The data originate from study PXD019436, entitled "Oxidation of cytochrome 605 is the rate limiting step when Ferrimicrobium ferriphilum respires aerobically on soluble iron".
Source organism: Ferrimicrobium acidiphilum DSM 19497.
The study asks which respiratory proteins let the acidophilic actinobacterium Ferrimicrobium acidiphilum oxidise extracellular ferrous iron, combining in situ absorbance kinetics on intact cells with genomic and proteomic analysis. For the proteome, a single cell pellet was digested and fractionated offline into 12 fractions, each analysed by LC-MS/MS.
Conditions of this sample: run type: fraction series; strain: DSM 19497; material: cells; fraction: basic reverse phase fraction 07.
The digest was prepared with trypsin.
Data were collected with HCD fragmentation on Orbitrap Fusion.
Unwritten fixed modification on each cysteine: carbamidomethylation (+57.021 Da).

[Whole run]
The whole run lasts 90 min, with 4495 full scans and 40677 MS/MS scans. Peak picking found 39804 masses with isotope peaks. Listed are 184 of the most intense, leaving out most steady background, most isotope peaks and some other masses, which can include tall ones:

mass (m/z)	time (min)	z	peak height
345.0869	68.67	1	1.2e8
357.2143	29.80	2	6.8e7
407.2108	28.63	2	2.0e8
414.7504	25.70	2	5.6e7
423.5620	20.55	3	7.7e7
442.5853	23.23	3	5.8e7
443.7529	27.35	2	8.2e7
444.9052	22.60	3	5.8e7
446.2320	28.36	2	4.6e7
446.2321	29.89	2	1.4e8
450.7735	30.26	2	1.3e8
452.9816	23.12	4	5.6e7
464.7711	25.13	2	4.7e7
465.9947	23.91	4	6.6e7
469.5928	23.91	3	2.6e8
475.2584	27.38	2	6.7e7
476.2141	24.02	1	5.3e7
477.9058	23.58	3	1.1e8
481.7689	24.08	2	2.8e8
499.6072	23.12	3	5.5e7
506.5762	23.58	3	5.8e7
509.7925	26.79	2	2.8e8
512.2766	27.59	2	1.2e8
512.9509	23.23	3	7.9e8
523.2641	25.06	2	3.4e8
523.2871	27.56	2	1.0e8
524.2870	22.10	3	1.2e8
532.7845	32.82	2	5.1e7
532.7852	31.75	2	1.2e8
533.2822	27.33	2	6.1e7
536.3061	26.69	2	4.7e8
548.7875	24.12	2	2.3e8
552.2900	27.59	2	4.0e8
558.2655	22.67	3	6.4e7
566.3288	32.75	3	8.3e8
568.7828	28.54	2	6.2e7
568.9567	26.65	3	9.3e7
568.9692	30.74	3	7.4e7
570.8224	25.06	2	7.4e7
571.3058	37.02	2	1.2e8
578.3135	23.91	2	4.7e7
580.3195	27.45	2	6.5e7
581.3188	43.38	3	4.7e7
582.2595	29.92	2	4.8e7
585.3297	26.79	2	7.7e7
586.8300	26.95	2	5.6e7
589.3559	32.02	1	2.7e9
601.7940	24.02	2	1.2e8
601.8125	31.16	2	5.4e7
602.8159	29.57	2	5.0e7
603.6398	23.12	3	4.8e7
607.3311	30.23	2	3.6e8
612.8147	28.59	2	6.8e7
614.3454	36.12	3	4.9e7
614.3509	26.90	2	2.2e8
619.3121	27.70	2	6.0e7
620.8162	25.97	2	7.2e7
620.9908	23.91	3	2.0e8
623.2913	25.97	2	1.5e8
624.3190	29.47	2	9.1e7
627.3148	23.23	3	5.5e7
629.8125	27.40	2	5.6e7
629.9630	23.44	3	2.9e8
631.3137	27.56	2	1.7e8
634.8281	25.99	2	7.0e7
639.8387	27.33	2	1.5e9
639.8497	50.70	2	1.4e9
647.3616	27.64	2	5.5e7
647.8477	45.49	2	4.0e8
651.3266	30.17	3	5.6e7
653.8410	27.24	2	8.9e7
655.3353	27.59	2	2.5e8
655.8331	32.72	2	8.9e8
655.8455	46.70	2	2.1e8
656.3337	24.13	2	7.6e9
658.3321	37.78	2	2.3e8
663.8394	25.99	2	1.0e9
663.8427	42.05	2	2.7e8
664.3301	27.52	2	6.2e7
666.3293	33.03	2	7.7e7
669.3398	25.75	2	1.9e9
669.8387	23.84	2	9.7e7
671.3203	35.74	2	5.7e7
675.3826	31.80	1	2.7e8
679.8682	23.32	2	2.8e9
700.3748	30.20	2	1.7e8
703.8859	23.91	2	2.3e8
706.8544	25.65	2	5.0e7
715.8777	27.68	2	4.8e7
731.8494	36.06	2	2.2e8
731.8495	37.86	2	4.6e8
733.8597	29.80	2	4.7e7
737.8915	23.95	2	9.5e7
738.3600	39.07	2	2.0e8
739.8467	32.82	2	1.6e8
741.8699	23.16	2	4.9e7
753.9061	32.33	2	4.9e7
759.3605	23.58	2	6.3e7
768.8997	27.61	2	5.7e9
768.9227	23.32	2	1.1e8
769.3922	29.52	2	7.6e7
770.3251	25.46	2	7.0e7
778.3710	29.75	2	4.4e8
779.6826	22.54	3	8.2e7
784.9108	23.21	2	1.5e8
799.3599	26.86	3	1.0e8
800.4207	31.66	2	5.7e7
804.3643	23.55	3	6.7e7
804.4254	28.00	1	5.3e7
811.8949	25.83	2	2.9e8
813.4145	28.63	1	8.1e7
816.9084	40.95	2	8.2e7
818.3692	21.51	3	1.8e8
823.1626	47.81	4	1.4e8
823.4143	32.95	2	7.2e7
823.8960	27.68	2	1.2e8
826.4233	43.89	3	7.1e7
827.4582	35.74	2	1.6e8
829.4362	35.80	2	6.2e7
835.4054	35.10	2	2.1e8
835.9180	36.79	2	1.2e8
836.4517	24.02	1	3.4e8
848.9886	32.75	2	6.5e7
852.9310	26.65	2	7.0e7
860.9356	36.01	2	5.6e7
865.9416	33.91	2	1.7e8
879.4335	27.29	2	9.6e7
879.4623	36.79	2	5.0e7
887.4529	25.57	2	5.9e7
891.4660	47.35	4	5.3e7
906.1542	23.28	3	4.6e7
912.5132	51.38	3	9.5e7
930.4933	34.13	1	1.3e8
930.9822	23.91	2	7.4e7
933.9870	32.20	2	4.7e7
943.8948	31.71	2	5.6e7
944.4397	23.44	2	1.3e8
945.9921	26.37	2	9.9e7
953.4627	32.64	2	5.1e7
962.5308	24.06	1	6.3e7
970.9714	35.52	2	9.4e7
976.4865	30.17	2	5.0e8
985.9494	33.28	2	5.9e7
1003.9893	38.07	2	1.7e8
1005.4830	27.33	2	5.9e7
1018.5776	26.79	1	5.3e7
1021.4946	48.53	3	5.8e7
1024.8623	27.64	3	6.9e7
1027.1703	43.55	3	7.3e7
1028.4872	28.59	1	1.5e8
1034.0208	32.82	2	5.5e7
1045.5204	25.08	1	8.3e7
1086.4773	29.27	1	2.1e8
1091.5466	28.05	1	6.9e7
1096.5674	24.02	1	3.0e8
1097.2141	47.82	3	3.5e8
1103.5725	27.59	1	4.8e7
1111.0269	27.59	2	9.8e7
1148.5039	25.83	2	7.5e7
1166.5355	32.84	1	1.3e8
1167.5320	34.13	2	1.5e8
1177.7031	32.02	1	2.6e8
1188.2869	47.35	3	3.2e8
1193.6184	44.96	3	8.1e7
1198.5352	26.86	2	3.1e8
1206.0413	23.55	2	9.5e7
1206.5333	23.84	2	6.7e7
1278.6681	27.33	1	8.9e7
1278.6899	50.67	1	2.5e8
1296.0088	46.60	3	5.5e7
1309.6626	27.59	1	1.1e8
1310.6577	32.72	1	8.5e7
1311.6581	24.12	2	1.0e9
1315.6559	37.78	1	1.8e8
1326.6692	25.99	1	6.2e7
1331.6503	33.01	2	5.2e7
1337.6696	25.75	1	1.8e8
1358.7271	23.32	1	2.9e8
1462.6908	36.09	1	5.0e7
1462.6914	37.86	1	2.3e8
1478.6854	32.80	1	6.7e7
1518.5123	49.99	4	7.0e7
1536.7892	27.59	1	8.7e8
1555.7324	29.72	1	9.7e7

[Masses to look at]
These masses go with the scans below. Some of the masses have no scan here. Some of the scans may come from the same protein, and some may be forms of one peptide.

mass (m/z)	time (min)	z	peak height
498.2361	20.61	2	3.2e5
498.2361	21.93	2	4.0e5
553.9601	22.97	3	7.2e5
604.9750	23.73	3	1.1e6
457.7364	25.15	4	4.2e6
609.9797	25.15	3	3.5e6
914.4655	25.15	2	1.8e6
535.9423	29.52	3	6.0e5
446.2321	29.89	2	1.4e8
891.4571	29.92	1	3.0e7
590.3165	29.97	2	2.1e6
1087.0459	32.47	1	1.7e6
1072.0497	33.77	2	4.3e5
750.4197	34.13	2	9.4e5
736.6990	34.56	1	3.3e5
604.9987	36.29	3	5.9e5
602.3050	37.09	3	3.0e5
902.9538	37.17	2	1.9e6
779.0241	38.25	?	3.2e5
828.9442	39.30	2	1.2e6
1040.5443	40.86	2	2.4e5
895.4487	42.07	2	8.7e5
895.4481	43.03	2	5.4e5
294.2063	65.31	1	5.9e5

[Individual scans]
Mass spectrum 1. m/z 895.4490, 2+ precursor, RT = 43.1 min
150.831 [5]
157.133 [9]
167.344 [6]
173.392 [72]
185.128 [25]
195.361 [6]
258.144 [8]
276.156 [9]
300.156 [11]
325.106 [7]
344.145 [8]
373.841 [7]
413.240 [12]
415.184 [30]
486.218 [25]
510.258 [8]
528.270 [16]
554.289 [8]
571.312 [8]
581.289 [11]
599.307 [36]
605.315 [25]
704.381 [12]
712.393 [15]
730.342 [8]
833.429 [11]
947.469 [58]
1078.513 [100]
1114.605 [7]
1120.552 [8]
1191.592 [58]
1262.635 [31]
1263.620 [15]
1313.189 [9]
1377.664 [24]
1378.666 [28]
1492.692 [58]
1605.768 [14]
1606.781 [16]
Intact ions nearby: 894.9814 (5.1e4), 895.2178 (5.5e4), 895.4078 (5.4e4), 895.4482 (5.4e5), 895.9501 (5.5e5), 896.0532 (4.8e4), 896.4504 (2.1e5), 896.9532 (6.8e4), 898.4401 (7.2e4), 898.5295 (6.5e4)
Possible identities:
1) LAIDDALMNEVSEIQ[Deamidated]K - 99%
Source protein: Signal recognition particle protein (ffh, A0A0D8FVN2)
Peak identities:
- a2, 157.13
- b2, 185.13
- y2-H2O, 258.14
- y2, 276.16
- internal-AID, 300.16
- internal-IDD, 344.15
- b4, 413.24
- internal-AIDD, 415.18
- b5-H2O, 510.26
- b5, 528.27
- a6, 571.31
- b6-H2O, 581.29
- b6, 599.31
- y5, 605.32
- y6, 704.38
- b7, 712.39
- y7, 833.43
- y8, 947.47
- y9, 1078.51
- y10, 1191.59
- y11, 1262.64
- y12, 1377.66
- y12 isotope, 1378.67
- y13, 1492.69
- y14, 1605.77
- y14 isotope, 1606.78

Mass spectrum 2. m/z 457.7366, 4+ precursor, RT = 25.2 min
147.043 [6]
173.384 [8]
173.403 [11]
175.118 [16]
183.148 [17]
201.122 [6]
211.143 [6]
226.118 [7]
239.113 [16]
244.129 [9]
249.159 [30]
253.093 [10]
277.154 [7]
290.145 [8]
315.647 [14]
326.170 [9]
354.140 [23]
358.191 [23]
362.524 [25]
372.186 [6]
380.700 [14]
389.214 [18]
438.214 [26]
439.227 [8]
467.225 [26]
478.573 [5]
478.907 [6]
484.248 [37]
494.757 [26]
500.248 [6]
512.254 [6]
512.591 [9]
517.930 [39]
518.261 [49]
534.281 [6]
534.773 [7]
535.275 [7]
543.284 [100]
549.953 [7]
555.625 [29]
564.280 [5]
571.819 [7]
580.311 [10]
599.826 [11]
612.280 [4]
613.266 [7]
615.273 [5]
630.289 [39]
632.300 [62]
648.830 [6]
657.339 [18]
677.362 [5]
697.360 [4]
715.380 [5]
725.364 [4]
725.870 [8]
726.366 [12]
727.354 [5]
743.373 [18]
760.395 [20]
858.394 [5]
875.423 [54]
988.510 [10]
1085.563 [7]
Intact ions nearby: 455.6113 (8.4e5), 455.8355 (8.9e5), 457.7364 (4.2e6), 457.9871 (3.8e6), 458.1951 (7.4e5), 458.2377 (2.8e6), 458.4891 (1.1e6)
Possible identities:
1) YLTHDLPIDKNEVDR - 99%
Source protein: AAA ATPase forming ring-shaped complexes (mpa, A0A0D8FXC0)
Peak identities:
- y1, 175.12
- internal-LP-CO, 183.15
- internal-LP, 211.14
- internal-TH, 239.11
- internal-DK, 244.13
- a2, 249.16
- internal-HD, 253.09
- b2, 277.15
- y2, 290.15
- b5^2+, 315.65
- internal-DLP, 326.17
- internal-THD, 354.14
- y9^3+, 362.52
- b6^2+, 372.19
- y6^2+, 380.70
- y3, 389.21
- y7^2+, 438.21
- internal-LTHD, 467.23
- y12^3+, 484.25
- y8^2+, 494.76
- y4-H2O, 500.25
- y13^3+, 517.93
- y4, 518.26
- y9-H2O^2+, 534.28
- b9^2+, 534.77
- b9^2+ isotope, 535.28
- y9^2+, 543.28
- y14^3+, 555.63
- y10^2+, 599.83
- b5-H2O, 612.28
- y5-NH3, 615.27
- b5, 630.29
- y5, 632.30
- y11-NH3^2+, 648.83
- y11^2+, 657.34
- a6, 715.38
- b6-H2O, 725.36
- y12^2+, 725.87
- y12^2+ isotope, 726.37
- b6, 743.37
- y6, 760.40
- y7-NH3, 858.39
- y7, 875.42
- y8, 988.51
- y9, 1085.56

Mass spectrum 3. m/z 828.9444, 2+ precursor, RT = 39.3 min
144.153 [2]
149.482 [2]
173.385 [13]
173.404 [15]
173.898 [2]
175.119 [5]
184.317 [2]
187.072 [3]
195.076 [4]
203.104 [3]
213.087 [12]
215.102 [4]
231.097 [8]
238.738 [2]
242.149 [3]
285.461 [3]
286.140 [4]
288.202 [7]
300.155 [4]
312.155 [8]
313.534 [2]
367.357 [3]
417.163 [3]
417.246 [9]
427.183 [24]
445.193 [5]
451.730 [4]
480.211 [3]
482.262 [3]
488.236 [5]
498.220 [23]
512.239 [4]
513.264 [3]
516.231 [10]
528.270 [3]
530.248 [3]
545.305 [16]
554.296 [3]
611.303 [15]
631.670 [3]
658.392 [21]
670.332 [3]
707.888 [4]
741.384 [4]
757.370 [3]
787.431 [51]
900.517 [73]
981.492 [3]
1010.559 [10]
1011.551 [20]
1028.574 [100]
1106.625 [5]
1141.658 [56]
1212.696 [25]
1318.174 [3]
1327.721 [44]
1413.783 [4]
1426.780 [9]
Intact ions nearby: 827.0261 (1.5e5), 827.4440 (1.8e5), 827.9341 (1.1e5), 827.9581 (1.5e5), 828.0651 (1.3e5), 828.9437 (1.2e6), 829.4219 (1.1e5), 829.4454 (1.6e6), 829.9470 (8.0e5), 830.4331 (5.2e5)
Possible identities:
1) Q[Deamidated]TVDALQLEIQELR - 99%
Source protein: AAA ATPase forming ring-shaped complexes (mpa, A0A0D8FXC0)
Peak identities:
- y1, 175.12
- internal-DA, 187.07
- a2, 203.10
- b2-H2O, 213.09
- internal-VD, 215.10
- b2, 231.10
- internal-LQ, 242.15
- internal-VDA, 286.14
- y2, 288.20
- internal-DAL, 300.16
- b3-H2O, 312.16
- y3, 417.25
- b4-H2O, 427.18
- b4, 445.19
- a5, 488.24
- b5-H2O, 498.22
- b5, 516.23
- y4, 545.31
- b6-H2O, 611.30
- y5, 658.39
- b7, 757.37
- y6, 787.43
- y7, 900.52
- b9-H2O, 981.49
- y8-H2O, 1010.56
- y8-NH3, 1011.55
- y8, 1028.57
- y9, 1141.66
- y10, 1212.70
- y11, 1327.72
- y12, 1426.78

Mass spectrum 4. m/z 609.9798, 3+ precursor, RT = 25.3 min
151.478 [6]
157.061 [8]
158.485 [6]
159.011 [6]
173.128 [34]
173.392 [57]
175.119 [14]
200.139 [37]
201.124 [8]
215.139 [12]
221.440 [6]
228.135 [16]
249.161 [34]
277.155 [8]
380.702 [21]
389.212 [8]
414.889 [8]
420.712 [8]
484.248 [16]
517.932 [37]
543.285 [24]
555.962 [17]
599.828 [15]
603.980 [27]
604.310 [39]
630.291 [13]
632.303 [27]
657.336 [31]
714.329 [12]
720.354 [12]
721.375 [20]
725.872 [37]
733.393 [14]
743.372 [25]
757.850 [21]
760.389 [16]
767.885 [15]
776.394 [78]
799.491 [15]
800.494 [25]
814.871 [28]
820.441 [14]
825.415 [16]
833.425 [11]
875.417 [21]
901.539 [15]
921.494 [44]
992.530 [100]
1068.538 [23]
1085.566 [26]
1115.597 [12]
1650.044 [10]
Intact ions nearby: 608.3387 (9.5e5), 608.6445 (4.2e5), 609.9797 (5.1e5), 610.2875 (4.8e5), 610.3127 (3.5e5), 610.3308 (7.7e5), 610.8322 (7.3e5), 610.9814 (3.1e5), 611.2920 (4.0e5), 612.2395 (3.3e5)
The same neutral mass as scan 2, at another charge and at about the same time. Recurring here: scan 2's y7, y9, y9^2+, y10^2+, y11^2+, y12^2+, y12^3+ and y13^3+.
Possible identities:
1) YLTHDLPIDKNEVDR - 99%
Source protein: AAA ATPase forming ring-shaped complexes (mpa, A0A0D8FXC0)
Peak identities:
- y1, 175.12
- internal-LT, 215.14
- a2, 249.16
- b2, 277.16
- y6^2+, 380.70
- y3, 389.21
- b7^2+, 420.71
- y12^3+, 484.25
- y13^3+, 517.93
- y9^2+, 543.29
- y10^2+, 599.83
- precursor-H2O^3+, 603.98
- precursor-NH3^3+, 604.31
- b5, 630.29
- y5, 632.30
- y11^2+, 657.34
- b12^2+, 720.35
- y12^2+, 725.87
- b6, 743.37
- y6, 760.39
- y13-NH3^2+, 767.89
- y13^2+, 776.39
- y7, 875.42
- b9, 1068.54
- y9, 1085.57

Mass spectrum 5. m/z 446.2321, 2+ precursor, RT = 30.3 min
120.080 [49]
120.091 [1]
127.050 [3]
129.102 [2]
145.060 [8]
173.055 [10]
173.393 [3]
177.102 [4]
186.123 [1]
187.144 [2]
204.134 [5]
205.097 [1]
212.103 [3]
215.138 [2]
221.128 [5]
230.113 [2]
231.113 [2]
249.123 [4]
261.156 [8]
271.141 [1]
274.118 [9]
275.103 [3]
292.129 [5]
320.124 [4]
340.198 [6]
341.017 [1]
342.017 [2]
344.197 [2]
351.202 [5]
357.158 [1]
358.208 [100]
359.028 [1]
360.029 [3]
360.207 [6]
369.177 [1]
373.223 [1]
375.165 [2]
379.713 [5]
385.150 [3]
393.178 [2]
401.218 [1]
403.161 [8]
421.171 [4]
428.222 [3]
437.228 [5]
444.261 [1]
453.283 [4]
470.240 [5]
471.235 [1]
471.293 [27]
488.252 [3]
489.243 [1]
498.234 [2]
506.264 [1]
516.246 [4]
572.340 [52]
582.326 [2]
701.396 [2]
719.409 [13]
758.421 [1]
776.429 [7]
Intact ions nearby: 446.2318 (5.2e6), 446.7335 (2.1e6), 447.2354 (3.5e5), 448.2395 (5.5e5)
Possible identities:
1) N[Deamidated]GFTLPGGK - 99%
Source protein: Uncharacterized protein (FEAC_00890, A0A0D8FYY8)
Peak identities:
- F immonium, 120.08
- y1-H2O, 129.10
- a2, 145.06
- b2, 173.06
- internal-GF-CO, 177.10
- y2-H2O, 186.12
- internal-TL-CO, 187.14
- y2, 204.13
- internal-GF, 205.10
- internal-PGG, 212.10
- internal-TL, 215.14
- internal-FT-CO, 221.13
- internal-FT-H2O, 231.11
- internal-FT, 249.12
- y3, 261.16
- a3, 292.13
- b3, 320.12
- y4-H2O, 340.20
- y7-H2O^2+, 351.20
- y4, 358.21
- y7^2+, 360.21
- y8-H2O^2+, 379.71
- a4, 393.18
- b4-H2O, 403.16
- b4, 421.17
- precursor-H2O^2+, 437.23
- y5, 471.29
- b5-H2O, 516.25
- y6, 572.34
- y7-H2O, 701.40
- y7, 719.41
- y8-H2O, 758.42
- y8, 776.43

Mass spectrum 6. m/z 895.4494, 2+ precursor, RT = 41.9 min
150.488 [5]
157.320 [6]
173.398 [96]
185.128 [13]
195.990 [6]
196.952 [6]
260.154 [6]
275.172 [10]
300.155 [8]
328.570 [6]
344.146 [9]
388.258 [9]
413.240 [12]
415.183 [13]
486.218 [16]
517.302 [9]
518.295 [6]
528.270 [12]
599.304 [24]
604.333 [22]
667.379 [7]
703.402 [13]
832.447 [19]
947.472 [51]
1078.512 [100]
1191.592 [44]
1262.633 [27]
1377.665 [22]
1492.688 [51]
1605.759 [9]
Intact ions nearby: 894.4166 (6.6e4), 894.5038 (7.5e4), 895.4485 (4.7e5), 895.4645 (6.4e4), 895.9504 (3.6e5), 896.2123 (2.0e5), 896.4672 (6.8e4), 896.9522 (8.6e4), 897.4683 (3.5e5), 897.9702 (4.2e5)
Same precursor as scan 1. A modification may sit on another residue here, which would move the fragments between the two sites. The peaks in common include scan 1's b6, y8, y9, y10, y11, y12, y13 and y14.
Possible identities:
1) LAIDDALMN[Deamidated]EVSEIQK - 99%
Source protein: Signal recognition particle protein (ffh, A0A0D8FVN2)
Peak identities:
- b2, 185.13
- y2, 275.17
- internal-AID, 300.16
- internal-IDD, 344.15
- y3, 388.26
- b4, 413.24
- internal-AIDD, 415.18
- y4, 517.30
- b5, 528.27
- b6, 599.30
- y5, 604.33
- y6, 703.40
- y7, 832.45
- y8, 947.47
- y9, 1078.51
- y10, 1191.59
- y11, 1262.63
- y12, 1377.67
- y13, 1492.69
- y14, 1605.76

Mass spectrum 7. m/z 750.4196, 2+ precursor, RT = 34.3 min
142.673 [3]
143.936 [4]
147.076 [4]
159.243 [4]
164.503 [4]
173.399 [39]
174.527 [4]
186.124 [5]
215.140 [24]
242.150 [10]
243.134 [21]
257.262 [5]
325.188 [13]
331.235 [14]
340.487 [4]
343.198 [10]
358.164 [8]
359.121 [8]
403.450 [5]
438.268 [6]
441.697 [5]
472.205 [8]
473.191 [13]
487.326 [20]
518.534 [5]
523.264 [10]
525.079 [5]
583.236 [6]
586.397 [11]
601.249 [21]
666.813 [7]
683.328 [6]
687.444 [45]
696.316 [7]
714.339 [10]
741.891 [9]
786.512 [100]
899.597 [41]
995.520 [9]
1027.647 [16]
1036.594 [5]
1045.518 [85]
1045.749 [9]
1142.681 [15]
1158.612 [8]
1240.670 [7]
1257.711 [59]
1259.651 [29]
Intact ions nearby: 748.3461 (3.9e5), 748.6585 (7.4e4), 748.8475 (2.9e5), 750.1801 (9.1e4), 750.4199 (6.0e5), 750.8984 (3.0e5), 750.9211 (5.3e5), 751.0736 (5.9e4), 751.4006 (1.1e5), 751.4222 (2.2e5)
Possible identities:
1) LQ[Deamidated]N[Deamidated]DQIVTVGVLAK - 98%
Source protein: Uncharacterized protein (FEAC_00890, A0A0D8FYY8)
Peak identities:
- a2, 215.14
- internal-QI, 242.15
- b2, 243.13
- y3, 331.24
- b3, 358.16
- internal-N[Deamidated]DQ, 359.12
- internal-N[Deamidated]DQI, 472.21
- b4, 473.19
- y5, 487.33
- b5-H2O, 583.24
- y6, 586.40
- b5, 601.25
- y7, 687.44
- b6-H2O, 696.32
- b6, 714.34
- y8, 786.51
- y9, 899.60
- b9-H2O, 995.52
- y10, 1027.65
- y11, 1142.68
- y12-NH3, 1240.67
- y12, 1257.71

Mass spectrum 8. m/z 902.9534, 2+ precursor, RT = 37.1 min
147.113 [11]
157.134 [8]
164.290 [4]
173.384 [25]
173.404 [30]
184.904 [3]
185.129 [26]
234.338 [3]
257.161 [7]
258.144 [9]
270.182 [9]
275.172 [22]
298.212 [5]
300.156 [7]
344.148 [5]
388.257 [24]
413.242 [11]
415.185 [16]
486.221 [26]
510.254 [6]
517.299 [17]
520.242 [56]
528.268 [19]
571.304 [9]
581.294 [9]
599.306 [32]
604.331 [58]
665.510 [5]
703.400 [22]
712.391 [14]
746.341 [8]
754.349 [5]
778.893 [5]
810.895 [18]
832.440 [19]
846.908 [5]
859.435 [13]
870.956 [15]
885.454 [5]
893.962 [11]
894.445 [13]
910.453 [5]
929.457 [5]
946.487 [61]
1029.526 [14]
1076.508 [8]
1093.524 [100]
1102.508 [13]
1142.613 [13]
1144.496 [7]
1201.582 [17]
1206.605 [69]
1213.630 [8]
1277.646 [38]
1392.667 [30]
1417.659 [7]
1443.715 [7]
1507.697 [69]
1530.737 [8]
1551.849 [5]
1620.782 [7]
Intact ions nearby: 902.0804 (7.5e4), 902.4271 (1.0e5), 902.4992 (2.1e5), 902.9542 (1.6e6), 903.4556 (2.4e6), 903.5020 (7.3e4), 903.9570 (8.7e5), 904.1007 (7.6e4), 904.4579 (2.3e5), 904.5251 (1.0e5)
Compared with scan 6, this peptide measures about 15.01 Da heavier. The peaks in common include that scan's b5, b6, y2, y3, y4, y5, y6 and y7. Shifted by that mass: scan 6's y9 to 1093.52, y10 to 1206.61, y11 to 1277.65, y12 to 1392.67, y13 to 1507.70.
Possible identities:
1) LAIDDALM[Oxidation]NEVSEIQK - 99%
Source protein: Signal recognition particle protein (ffh, A0A0D8FVN2)
Peak identities:
- y1, 147.11
- a2, 157.13
- b2, 185.13
- y2-H2O, 257.16
- y2-NH3, 258.14
- y2, 275.17
- b3, 298.21
- internal-AID, 300.16
- internal-IDD, 344.15
- y3, 388.26
- b4, 413.24
- internal-AIDD, 415.19
- b5-H2O, 510.25
- y4, 517.30
- b5, 528.27
- b6-H2O, 581.29
- b6, 599.31
- y5, 604.33
- y6, 703.40
- b7, 712.39
- y13^2+, 754.35
- y14-CH4SO^2+, 778.89
- y14^2+, 810.90
- y7, 832.44
- precursor-CH4SO^2+, 870.96
- precursor-NH3^2+, 894.45
- y8-NH3, 929.46
- y8, 946.49
- y9-CH4SO, 1029.53
- y9, 1093.52
- b10, 1102.51
- y10-CH4SO, 1142.61
- b11, 1201.58
- y10, 1206.61
- y11, 1277.65
- y12, 1392.67
- b13, 1417.66
- y13, 1507.70
- b14, 1530.74
- y14, 1620.78

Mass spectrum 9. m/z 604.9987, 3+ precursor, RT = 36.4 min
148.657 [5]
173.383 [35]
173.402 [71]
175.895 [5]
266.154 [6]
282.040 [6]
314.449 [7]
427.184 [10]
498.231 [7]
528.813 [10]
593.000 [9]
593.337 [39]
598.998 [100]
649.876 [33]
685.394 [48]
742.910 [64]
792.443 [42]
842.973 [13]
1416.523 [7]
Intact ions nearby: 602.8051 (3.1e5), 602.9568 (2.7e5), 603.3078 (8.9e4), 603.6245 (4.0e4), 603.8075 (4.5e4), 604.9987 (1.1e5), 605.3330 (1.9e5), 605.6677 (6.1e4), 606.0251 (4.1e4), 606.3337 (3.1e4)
Possible identities:
1) QTVDALQ[Deamidated]LEIQELRR - 85%
2) QTVDALQLEIQ[Deamidated]ELRR - 10%
Source protein: AAA ATPase forming ring-shaped complexes (mpa, A0A0D8FXC0)
Peak identities for the leading candidate:
- b4-NH3, 427.18
- y8^2+, 528.81
- y9^2+, 593.34
- precursor-H2O^3+, 599.00
- y10^2+, 649.88
- y11^2+, 685.39
- y12^2+, 742.91
- y13^2+, 792.44
- y14^2+, 842.97

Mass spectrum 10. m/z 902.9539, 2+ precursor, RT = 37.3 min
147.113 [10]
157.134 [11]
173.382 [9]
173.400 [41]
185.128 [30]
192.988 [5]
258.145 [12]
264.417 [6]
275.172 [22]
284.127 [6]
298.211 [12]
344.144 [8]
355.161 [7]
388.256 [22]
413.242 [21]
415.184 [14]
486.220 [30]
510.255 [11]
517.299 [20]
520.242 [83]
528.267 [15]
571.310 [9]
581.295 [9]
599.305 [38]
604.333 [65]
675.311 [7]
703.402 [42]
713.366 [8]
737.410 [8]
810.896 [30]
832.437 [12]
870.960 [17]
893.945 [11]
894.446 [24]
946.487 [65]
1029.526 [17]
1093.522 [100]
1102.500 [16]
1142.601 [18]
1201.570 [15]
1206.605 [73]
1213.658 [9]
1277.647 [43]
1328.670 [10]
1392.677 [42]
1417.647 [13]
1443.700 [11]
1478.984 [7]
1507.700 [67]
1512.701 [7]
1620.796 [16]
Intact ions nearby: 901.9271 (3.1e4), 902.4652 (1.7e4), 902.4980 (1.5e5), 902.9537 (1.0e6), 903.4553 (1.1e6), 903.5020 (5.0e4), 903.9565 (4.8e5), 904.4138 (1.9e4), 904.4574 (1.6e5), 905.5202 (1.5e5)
Same precursor as scan 8 and at about the same time. Recurring here: that scan's y8, y9, y10, y11, y12, y13, y14 and y14^2+.
Possible identities:
1) LAIDDALM[Oxidation]NEVSEIQK - 99%
Source protein: Signal recognition particle protein (ffh, A0A0D8FVN2)
Peak identities:
- y1, 147.11
- a2, 157.13
- b2, 185.13
- y2-NH3, 258.15
- y2, 275.17
- b3, 298.21
- internal-IDD, 344.14
- y3, 388.26
- b4, 413.24
- internal-AIDD, 415.18
- b5-H2O, 510.26
- y4, 517.30
- b5, 528.27
- a6, 571.31
- b6-H2O, 581.30
- b6, 599.31
- y5, 604.33
- y6, 703.40
- y14^2+, 810.90
- y7, 832.44
- precursor-CH4SO^2+, 870.96
- precursor-H2O^2+, 893.95
- precursor-NH3^2+, 894.45
- y8, 946.49
- y9-CH4SO, 1029.53
- y9, 1093.52
- b10, 1102.50
- y10-CH4SO, 1142.60
- b11, 1201.57
- y10, 1206.61
- y11, 1277.65
- y12-CH4SO, 1328.67
- y12, 1392.68
- b13, 1417.65
- y13-CH4SO, 1443.70
- y13, 1507.70
- y14, 1620.80

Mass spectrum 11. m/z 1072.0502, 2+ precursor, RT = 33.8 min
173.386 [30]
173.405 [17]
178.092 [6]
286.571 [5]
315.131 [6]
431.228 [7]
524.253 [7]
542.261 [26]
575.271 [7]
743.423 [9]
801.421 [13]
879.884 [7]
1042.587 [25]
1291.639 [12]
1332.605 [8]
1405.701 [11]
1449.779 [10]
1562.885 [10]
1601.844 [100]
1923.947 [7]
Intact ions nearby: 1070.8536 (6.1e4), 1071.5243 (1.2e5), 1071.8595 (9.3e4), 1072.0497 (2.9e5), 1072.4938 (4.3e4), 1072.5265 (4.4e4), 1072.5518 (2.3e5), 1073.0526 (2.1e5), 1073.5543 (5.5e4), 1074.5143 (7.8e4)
Possible identities:
1) GEQAGVPVFSEPTTPVEVATK - 90%
Source protein: Signal recognition particle protein (ffh, A0A0D8FVN2)
Peak identities:
- b3, 315.13
- internal-PVFS, 431.23
- b6-H2O, 524.25
- b6, 542.26
- y7, 743.42
- y15^2+, 801.42
- y10, 1042.59
- y13, 1405.70
- y15, 1601.84

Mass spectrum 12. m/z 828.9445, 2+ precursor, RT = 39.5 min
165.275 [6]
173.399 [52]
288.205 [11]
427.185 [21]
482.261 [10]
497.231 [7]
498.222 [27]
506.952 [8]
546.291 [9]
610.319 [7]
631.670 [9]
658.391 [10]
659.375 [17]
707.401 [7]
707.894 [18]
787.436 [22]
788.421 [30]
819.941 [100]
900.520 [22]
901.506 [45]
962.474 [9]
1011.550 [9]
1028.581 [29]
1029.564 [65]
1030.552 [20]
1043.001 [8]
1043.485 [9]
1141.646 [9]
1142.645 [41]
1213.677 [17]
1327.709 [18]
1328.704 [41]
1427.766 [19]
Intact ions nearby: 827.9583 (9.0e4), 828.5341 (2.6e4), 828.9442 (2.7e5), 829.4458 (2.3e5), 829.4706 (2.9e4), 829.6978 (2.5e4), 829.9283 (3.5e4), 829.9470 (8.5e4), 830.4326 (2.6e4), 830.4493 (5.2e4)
Possible identities:
1) QTVDALQLEIQ[Deamidated]ELR - 90%
Source protein: AAA ATPase forming ring-shaped complexes (mpa, A0A0D8FXC0)
Peak identities:
- y2, 288.21
- b4-NH3, 427.19
- b5-H2O, 497.23
- b5-NH3, 498.22
- y4, 546.29
- b6-H2O, 610.32
- y5, 659.38
- y6, 788.42
- precursor-H2O^2+, 819.94
- y7, 901.51
- y8-H2O, 1011.55
- y8, 1029.56
- y9, 1142.65
- y10, 1213.68
- y11, 1328.70
- y12, 1427.77

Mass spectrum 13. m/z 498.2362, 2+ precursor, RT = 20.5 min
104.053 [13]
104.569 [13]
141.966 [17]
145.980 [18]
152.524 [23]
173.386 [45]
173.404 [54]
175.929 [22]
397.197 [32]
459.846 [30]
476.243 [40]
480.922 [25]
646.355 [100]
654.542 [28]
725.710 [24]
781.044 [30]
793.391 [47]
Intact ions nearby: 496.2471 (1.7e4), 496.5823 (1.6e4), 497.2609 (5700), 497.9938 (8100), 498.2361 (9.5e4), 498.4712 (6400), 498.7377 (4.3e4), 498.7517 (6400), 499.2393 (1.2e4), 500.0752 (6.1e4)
Possible identities:
1) MAM[Oxidation]GLATER - 90%
Source protein: Probable acetyl-CoA acetyltransferase (FEAC_16510, A0A0D8FTW0)
Peak identities:
- M immonium, 104.05
- y7^2+, 397.20
- y4, 476.24
- y6, 646.36
- y7, 793.39

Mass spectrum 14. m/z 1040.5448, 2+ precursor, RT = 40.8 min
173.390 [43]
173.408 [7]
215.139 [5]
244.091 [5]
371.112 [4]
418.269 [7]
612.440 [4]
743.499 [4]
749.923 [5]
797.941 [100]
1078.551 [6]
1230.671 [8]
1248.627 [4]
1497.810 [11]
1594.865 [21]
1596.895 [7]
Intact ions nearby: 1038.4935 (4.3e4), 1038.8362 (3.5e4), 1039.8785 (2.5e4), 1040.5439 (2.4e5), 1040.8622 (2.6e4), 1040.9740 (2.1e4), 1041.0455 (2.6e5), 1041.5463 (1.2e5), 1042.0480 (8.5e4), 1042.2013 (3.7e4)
Possible identities:
1) EIAGDPPGINQ[Deamidated]EDLLVSIAK - 45%
2) EIAGDPPGIN[Deamidated]QEDLLVSIAK - 40%
3) another sequence or form - 15%
Source protein: AAA ATPase forming ring-shaped complexes (mpa, A0A0D8FXC0)
Peak identities for the leading candidate:
- a2, 215.14
- internal-NQ[Deamidated], 244.09
- y4, 418.27
- y7, 743.50
- y15^2+, 797.94
- y11, 1230.67
- y14, 1497.81
- y15, 1594.87

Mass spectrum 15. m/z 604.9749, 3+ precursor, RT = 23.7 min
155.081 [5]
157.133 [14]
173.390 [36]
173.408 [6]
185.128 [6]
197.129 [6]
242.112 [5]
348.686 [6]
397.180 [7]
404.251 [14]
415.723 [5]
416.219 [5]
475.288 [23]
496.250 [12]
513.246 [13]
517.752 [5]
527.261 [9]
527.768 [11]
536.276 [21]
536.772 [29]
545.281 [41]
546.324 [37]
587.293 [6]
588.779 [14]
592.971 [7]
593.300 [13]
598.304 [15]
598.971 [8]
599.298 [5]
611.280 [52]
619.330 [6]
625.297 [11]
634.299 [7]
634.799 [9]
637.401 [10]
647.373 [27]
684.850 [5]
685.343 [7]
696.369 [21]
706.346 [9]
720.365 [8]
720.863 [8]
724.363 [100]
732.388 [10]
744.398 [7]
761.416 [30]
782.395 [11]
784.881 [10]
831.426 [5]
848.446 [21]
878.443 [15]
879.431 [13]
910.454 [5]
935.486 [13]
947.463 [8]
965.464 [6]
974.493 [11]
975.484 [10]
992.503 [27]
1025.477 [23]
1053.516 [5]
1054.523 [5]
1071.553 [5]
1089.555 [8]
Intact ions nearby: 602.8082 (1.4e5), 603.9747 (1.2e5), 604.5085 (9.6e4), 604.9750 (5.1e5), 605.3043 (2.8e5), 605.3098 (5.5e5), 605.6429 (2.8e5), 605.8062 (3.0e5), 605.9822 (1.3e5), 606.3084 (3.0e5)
Possible identities:
1) ASTHVDIPGSSNTAAGSLK - 99%
Source protein: L,D-transpeptidase catalytic domain (FEAC_13390, A0A0D8FX41)
Peak identities:
- internal-PG, 155.08
- b3-H2O, 242.11
- b4, 397.18
- y4, 404.25
- y9-H2O^2+, 415.72
- y9-NH3^2+, 416.22
- y5, 475.29
- b5, 496.25
- b11-H2O^2+, 517.75
- y12-H2O^2+, 536.28
- y12-NH3^2+, 536.77
- y12^2+, 545.28
- y6, 546.32
- precursor-H2O^3+, 598.97
- precursor-NH3^3+, 599.30
- b6, 611.28
- b13-H2O^2+, 625.30
- b13^2+, 634.30
- b13^2+ isotope, 634.80
- y7, 647.37
- a7, 696.37
- b7-H2O, 706.35
- b7, 724.36
- y8, 761.42
- y9-NH3, 831.43
- y9, 848.45
- b9, 878.44
- y10, 935.49
- b10-H2O, 947.46
- b10, 965.46
- y11-H2O, 974.49
- y11-NH3, 975.48
- y11, 992.50
- y12-H2O, 1071.55
- y12, 1089.56

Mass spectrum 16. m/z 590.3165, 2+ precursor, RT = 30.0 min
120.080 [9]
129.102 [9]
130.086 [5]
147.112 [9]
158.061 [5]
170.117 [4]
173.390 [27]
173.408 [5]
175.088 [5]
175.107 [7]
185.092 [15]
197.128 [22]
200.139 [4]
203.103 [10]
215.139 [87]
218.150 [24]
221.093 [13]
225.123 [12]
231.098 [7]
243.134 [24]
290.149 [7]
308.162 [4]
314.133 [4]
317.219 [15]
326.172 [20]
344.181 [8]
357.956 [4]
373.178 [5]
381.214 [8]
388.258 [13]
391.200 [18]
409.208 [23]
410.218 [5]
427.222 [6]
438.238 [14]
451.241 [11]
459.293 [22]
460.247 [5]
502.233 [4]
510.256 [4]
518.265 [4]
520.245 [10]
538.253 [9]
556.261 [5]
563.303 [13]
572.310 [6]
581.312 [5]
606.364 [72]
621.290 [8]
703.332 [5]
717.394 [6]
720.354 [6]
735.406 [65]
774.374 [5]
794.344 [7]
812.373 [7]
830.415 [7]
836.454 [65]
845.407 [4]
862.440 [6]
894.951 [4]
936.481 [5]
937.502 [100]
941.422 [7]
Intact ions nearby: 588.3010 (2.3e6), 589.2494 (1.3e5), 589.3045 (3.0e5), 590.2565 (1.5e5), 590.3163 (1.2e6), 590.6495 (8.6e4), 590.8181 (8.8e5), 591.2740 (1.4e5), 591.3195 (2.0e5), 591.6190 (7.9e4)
Possible identities:
1) ELTTQ[Deamidated]FAAVAK - 99%
Source protein: Copper-sensing transcriptional repressor CsoR (csoR, A0A0D8FYY4)
Peak identities:
- F immonium, 120.08
- y1-H2O, 129.10
- y1-NH3, 130.09
- y1, 147.11
- internal-TT-CO, 175.11
- internal-TT-H2O, 185.09
- y2-H2O, 200.14
- internal-TT, 203.10
- a2, 215.14
- y2, 218.15
- b2-H2O, 225.12
- internal-TQ[Deamidated], 231.10
- b2, 243.13
- internal-FAA, 290.15
- y3, 317.22
- b3-H2O, 326.17
- b3, 344.18
- y4, 388.26
- y8-NH3^2+, 410.22
- b4-H2O, 427.22
- y5, 459.29
- y9-H2O^2+, 460.25
- b5-H2O, 556.26
- precursor-H2O^2+, 581.31
- y6, 606.36
- b6-H2O, 703.33
- y7, 735.41
- b7-H2O, 774.37
- y8, 836.45
- b8-H2O, 845.41
- y9, 937.50

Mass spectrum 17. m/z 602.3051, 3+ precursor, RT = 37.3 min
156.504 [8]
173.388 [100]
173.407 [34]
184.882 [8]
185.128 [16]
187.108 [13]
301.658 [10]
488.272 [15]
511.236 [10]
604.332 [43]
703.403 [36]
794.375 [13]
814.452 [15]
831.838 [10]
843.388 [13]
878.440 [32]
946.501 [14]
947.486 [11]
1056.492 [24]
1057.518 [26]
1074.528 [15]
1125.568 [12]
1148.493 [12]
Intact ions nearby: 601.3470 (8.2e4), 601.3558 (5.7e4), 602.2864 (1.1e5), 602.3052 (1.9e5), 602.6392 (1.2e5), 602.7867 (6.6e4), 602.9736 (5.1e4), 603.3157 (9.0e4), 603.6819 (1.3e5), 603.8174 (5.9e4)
The same neutral mass as scan 10, in a different charge state and at about the same time. The peaks in common include that scan's b2, y5, y6 and y8.
Possible identities:
1) LAIDDALM[Oxidation]NEVSEIQK - 90%
Source protein: Signal recognition particle protein (ffh, A0A0D8FVN2)
Peak identities:
- b2, 185.13
- y5, 604.33
- y6, 703.40
- y8, 946.50

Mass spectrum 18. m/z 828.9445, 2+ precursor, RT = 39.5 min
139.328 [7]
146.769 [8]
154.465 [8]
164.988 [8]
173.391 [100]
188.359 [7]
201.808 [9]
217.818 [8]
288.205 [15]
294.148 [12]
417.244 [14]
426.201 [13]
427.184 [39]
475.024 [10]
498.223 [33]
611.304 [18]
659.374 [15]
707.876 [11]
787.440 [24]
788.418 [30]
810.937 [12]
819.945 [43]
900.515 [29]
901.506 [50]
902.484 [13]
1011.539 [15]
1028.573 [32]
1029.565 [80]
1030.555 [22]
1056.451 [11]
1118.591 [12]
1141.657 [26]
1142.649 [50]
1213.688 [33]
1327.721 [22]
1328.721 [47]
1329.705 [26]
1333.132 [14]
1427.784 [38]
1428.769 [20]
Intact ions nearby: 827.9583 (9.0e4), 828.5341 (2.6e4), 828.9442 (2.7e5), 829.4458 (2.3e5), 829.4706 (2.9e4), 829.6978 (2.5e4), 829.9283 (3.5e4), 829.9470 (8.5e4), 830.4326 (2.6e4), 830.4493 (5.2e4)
The same precursor as scan 12 and at about the same time. The peaks in common include that scan's y5, y6, y7, y8, y9, y10, y11 and y12.
Possible identities:
1) QTVDALQLEIQ[Deamidated]ELR - 95%
Source protein: AAA ATPase forming ring-shaped complexes (mpa, A0A0D8FXC0)
Peak identities:
- y2, 288.21
- y3, 417.24
- b4-H2O, 426.20
- b4-NH3, 427.18
- b5-NH3, 498.22
- b6-NH3, 611.30
- y5, 659.37
- y6, 788.42
- precursor-H2O^2+, 819.95
- y7, 901.51
- y8, 1029.57
- y9, 1142.65
- y10, 1213.69
- y11, 1328.72
- y12, 1427.78

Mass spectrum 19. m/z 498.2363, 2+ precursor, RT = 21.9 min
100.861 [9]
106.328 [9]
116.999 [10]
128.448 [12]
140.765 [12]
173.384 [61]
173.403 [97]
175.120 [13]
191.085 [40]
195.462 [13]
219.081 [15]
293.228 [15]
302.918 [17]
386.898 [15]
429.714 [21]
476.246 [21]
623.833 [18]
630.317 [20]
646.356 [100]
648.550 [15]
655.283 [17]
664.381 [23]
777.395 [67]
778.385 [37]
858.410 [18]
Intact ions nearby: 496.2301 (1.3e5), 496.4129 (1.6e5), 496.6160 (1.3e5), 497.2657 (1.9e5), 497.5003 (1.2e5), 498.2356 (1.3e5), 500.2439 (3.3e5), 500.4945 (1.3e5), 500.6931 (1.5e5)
Possible identities:
1) M[Oxidation]AMGLATER - 99%
Source protein: Probable acetyl-CoA acetyltransferase (FEAC_16510, A0A0D8FTW0)
Peak identities:
- y1, 175.12
- a2, 191.09
- b2, 219.08
- y4, 476.25
- y6, 646.36
- y7, 777.40

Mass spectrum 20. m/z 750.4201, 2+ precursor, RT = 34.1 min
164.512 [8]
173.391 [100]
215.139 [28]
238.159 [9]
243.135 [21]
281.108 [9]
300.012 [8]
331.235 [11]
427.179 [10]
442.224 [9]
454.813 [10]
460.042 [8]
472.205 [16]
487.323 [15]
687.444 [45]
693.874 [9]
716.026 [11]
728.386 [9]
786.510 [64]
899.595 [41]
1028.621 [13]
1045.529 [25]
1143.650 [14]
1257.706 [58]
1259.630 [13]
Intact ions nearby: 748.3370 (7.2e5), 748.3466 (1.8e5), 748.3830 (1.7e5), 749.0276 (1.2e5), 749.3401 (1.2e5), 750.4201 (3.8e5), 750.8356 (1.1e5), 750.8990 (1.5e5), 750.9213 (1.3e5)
Same precursor as scan 7 and at about the same time. A modification may sit on another residue here, which would move the fragments between the two sites. Shared peaks include that scan's b2, y3, y5, y7, y8, y9 and y12.
Possible identities:
1) LQ[Deamidated]NDQ[Deamidated]IVTVGVLAK - 95%
Source protein: Uncharacterized protein (FEAC_00890, A0A0D8FYY8)
Peak identities:
- a2, 215.14
- b2, 243.14
- y3, 331.24
- b4, 472.21
- y5, 487.32
- y7, 687.44
- y13^2+, 693.87
- y8, 786.51
- y9, 899.60
- y11, 1143.65
- y12, 1257.71

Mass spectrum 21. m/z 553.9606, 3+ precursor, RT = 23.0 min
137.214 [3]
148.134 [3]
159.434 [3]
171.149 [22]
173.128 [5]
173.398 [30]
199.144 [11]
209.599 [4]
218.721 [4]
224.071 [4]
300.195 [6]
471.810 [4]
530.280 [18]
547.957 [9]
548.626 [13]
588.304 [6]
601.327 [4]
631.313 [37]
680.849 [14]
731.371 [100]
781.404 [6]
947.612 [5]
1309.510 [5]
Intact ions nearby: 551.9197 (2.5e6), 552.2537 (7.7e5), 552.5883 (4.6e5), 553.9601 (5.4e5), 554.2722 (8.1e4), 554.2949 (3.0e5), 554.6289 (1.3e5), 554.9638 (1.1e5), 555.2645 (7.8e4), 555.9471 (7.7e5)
Possible identities:
1) VVTVSDGVVAGTREDR - 90%
Source protein: Molybdopterin adenylyltransferase (mog, A0A0D8FT89)
Peak identities:
- a2, 171.15
- b2, 199.14
- b3, 300.20
- y10^2+, 530.28
- precursor-H2O^3+, 547.96
- b6, 601.33
- y12^2+, 631.31
- y13^2+, 680.85
- y14^2+, 731.37

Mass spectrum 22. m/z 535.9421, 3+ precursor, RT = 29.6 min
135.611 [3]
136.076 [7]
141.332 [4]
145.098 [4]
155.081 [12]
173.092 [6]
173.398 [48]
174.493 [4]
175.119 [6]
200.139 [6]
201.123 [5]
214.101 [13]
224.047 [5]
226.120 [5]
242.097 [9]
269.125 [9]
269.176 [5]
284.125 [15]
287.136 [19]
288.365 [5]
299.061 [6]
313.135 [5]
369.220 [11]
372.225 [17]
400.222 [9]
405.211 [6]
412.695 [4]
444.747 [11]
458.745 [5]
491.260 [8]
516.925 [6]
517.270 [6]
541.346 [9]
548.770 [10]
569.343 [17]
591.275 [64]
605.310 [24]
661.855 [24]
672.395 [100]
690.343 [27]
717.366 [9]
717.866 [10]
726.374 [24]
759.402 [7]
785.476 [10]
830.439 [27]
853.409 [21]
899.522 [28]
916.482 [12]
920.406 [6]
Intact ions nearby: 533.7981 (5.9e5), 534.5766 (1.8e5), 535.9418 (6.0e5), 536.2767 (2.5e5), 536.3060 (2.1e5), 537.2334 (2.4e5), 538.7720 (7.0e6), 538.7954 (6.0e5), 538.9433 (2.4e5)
Possible identities:
1) GPELLN[Deamidated]KYVGETER - 99%
Source protein: AAA ATPase forming ring-shaped complexes (mpa, A0A0D8FXC0)
Peak identities:
- Y immonium, 136.08
- b2, 155.08
- y1, 175.12
- b3, 284.13
- y2-NH3, 287.14
- y3, 405.21
- b8^2+, 458.75
- y8^2+, 491.26
- y9^2+, 548.77
- y5, 591.28
- y10^2+, 605.31
- y11^2+, 661.86
- y6, 690.34
- y12-H2O^2+, 717.37
- y12-NH3^2+, 717.87
- y12^2+, 726.37
- y7, 853.41
- b8, 916.48

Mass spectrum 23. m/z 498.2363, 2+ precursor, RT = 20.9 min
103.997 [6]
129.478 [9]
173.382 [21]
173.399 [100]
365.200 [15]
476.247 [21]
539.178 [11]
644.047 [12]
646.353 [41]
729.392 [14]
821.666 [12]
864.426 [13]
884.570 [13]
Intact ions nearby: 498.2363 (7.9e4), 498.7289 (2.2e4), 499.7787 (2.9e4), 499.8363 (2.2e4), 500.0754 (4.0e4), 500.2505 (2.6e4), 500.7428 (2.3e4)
Possible identities:
1) MAM[Oxidation]GLATER - 85%
2) another sequence or form - 15%
Source protein: Probable acetyl-CoA acetyltransferase (FEAC_16510, A0A0D8FTW0)
Peak identities:
- y4, 476.25
- y6, 646.35
- y7-CH4SO, 729.39
- y8, 864.43

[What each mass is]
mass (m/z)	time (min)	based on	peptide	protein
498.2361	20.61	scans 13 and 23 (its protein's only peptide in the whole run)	MAM[Oxidation]GLATER	Probable acetyl-CoA acetyltransferase (A0A0D8FTW0) (rests on one peptide)
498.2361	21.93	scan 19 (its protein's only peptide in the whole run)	M[Oxidation]AMGLATER	Probable acetyl-CoA acetyltransferase (A0A0D8FTW0) (rests on one peptide)
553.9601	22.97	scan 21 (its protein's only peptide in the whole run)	VVTVSDGVVAGTREDR	mog (rests on one peptide)
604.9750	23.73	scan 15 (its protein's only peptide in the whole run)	ASTHVDIPGSSNTAAGSLK	L,D-transpeptidase catalytic domain (A0A0D8FX41) (rests on one peptide)
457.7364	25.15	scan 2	YLTHDLPIDKNEVDR	mpa
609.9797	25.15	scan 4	YLTHDLPIDKNEVDR	mpa
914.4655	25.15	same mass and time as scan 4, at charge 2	YLTHDLPIDKNEVDR	mpa
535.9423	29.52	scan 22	GPELLN[Deamidated]KYVGETER	mpa
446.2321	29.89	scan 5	N[Deamidated]GFTLPGGK	Uncharacterized protein (A0A0D8FYY8)
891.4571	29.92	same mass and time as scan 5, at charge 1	N[Deamidated]GFTLPGGK	Uncharacterized protein (A0A0D8FYY8)
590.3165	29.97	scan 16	ELTTQ[Deamidated]FAAVAK	csoR
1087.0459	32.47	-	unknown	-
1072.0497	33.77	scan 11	GEQAGVPVFSEPTTPVEVATK	ffh
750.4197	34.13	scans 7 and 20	LQ[Deamidated]N[Deamidated]DQIVTVGVLAK	Uncharacterized protein (A0A0D8FYY8)
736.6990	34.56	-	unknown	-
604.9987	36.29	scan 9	QTVDALQ[Deamidated]LEIQELRR (site uncertain)	mpa
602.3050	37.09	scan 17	LAIDDALM[Oxidation]NEVSEIQK	ffh
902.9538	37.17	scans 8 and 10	LAIDDALM[Oxidation]NEVSEIQK	ffh
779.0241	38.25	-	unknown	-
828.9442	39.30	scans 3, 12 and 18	Q[Deamidated]TVDALQLEIQELR	mpa
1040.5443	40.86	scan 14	EIAGDPPGINQ[Deamidated]EDLLVSIAK (site uncertain)	mpa
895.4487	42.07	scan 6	LAIDDALMN[Deamidated]EVSEIQK	ffh
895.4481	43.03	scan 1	LAIDDALMNEVSEIQ[Deamidated]K	ffh
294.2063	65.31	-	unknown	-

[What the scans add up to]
- Scans 1, 6, 8, 10, 11 and 17: 2 peptides of Signal recognition particle protein (ffh, A0A0D8FVN2). These scans cover residues 151-171 and 192-207 of its 444 residues.
- Scans 2, 3, 4, 9, 12, 14, 18 and 22: 5 peptides of AAA ATPase forming ring-shaped complexes (mpa, A0A0D8FXC0). These scans cover residues 18-32, 306-319, 424-438 and 507-526 of its 582 residues.
- Scans 5, 7 and 20: 2 peptides of Uncharacterized protein (FEAC_00890, A0A0D8FYY8). These scans cover residues 136-144 and 183-196 of its 254 residues.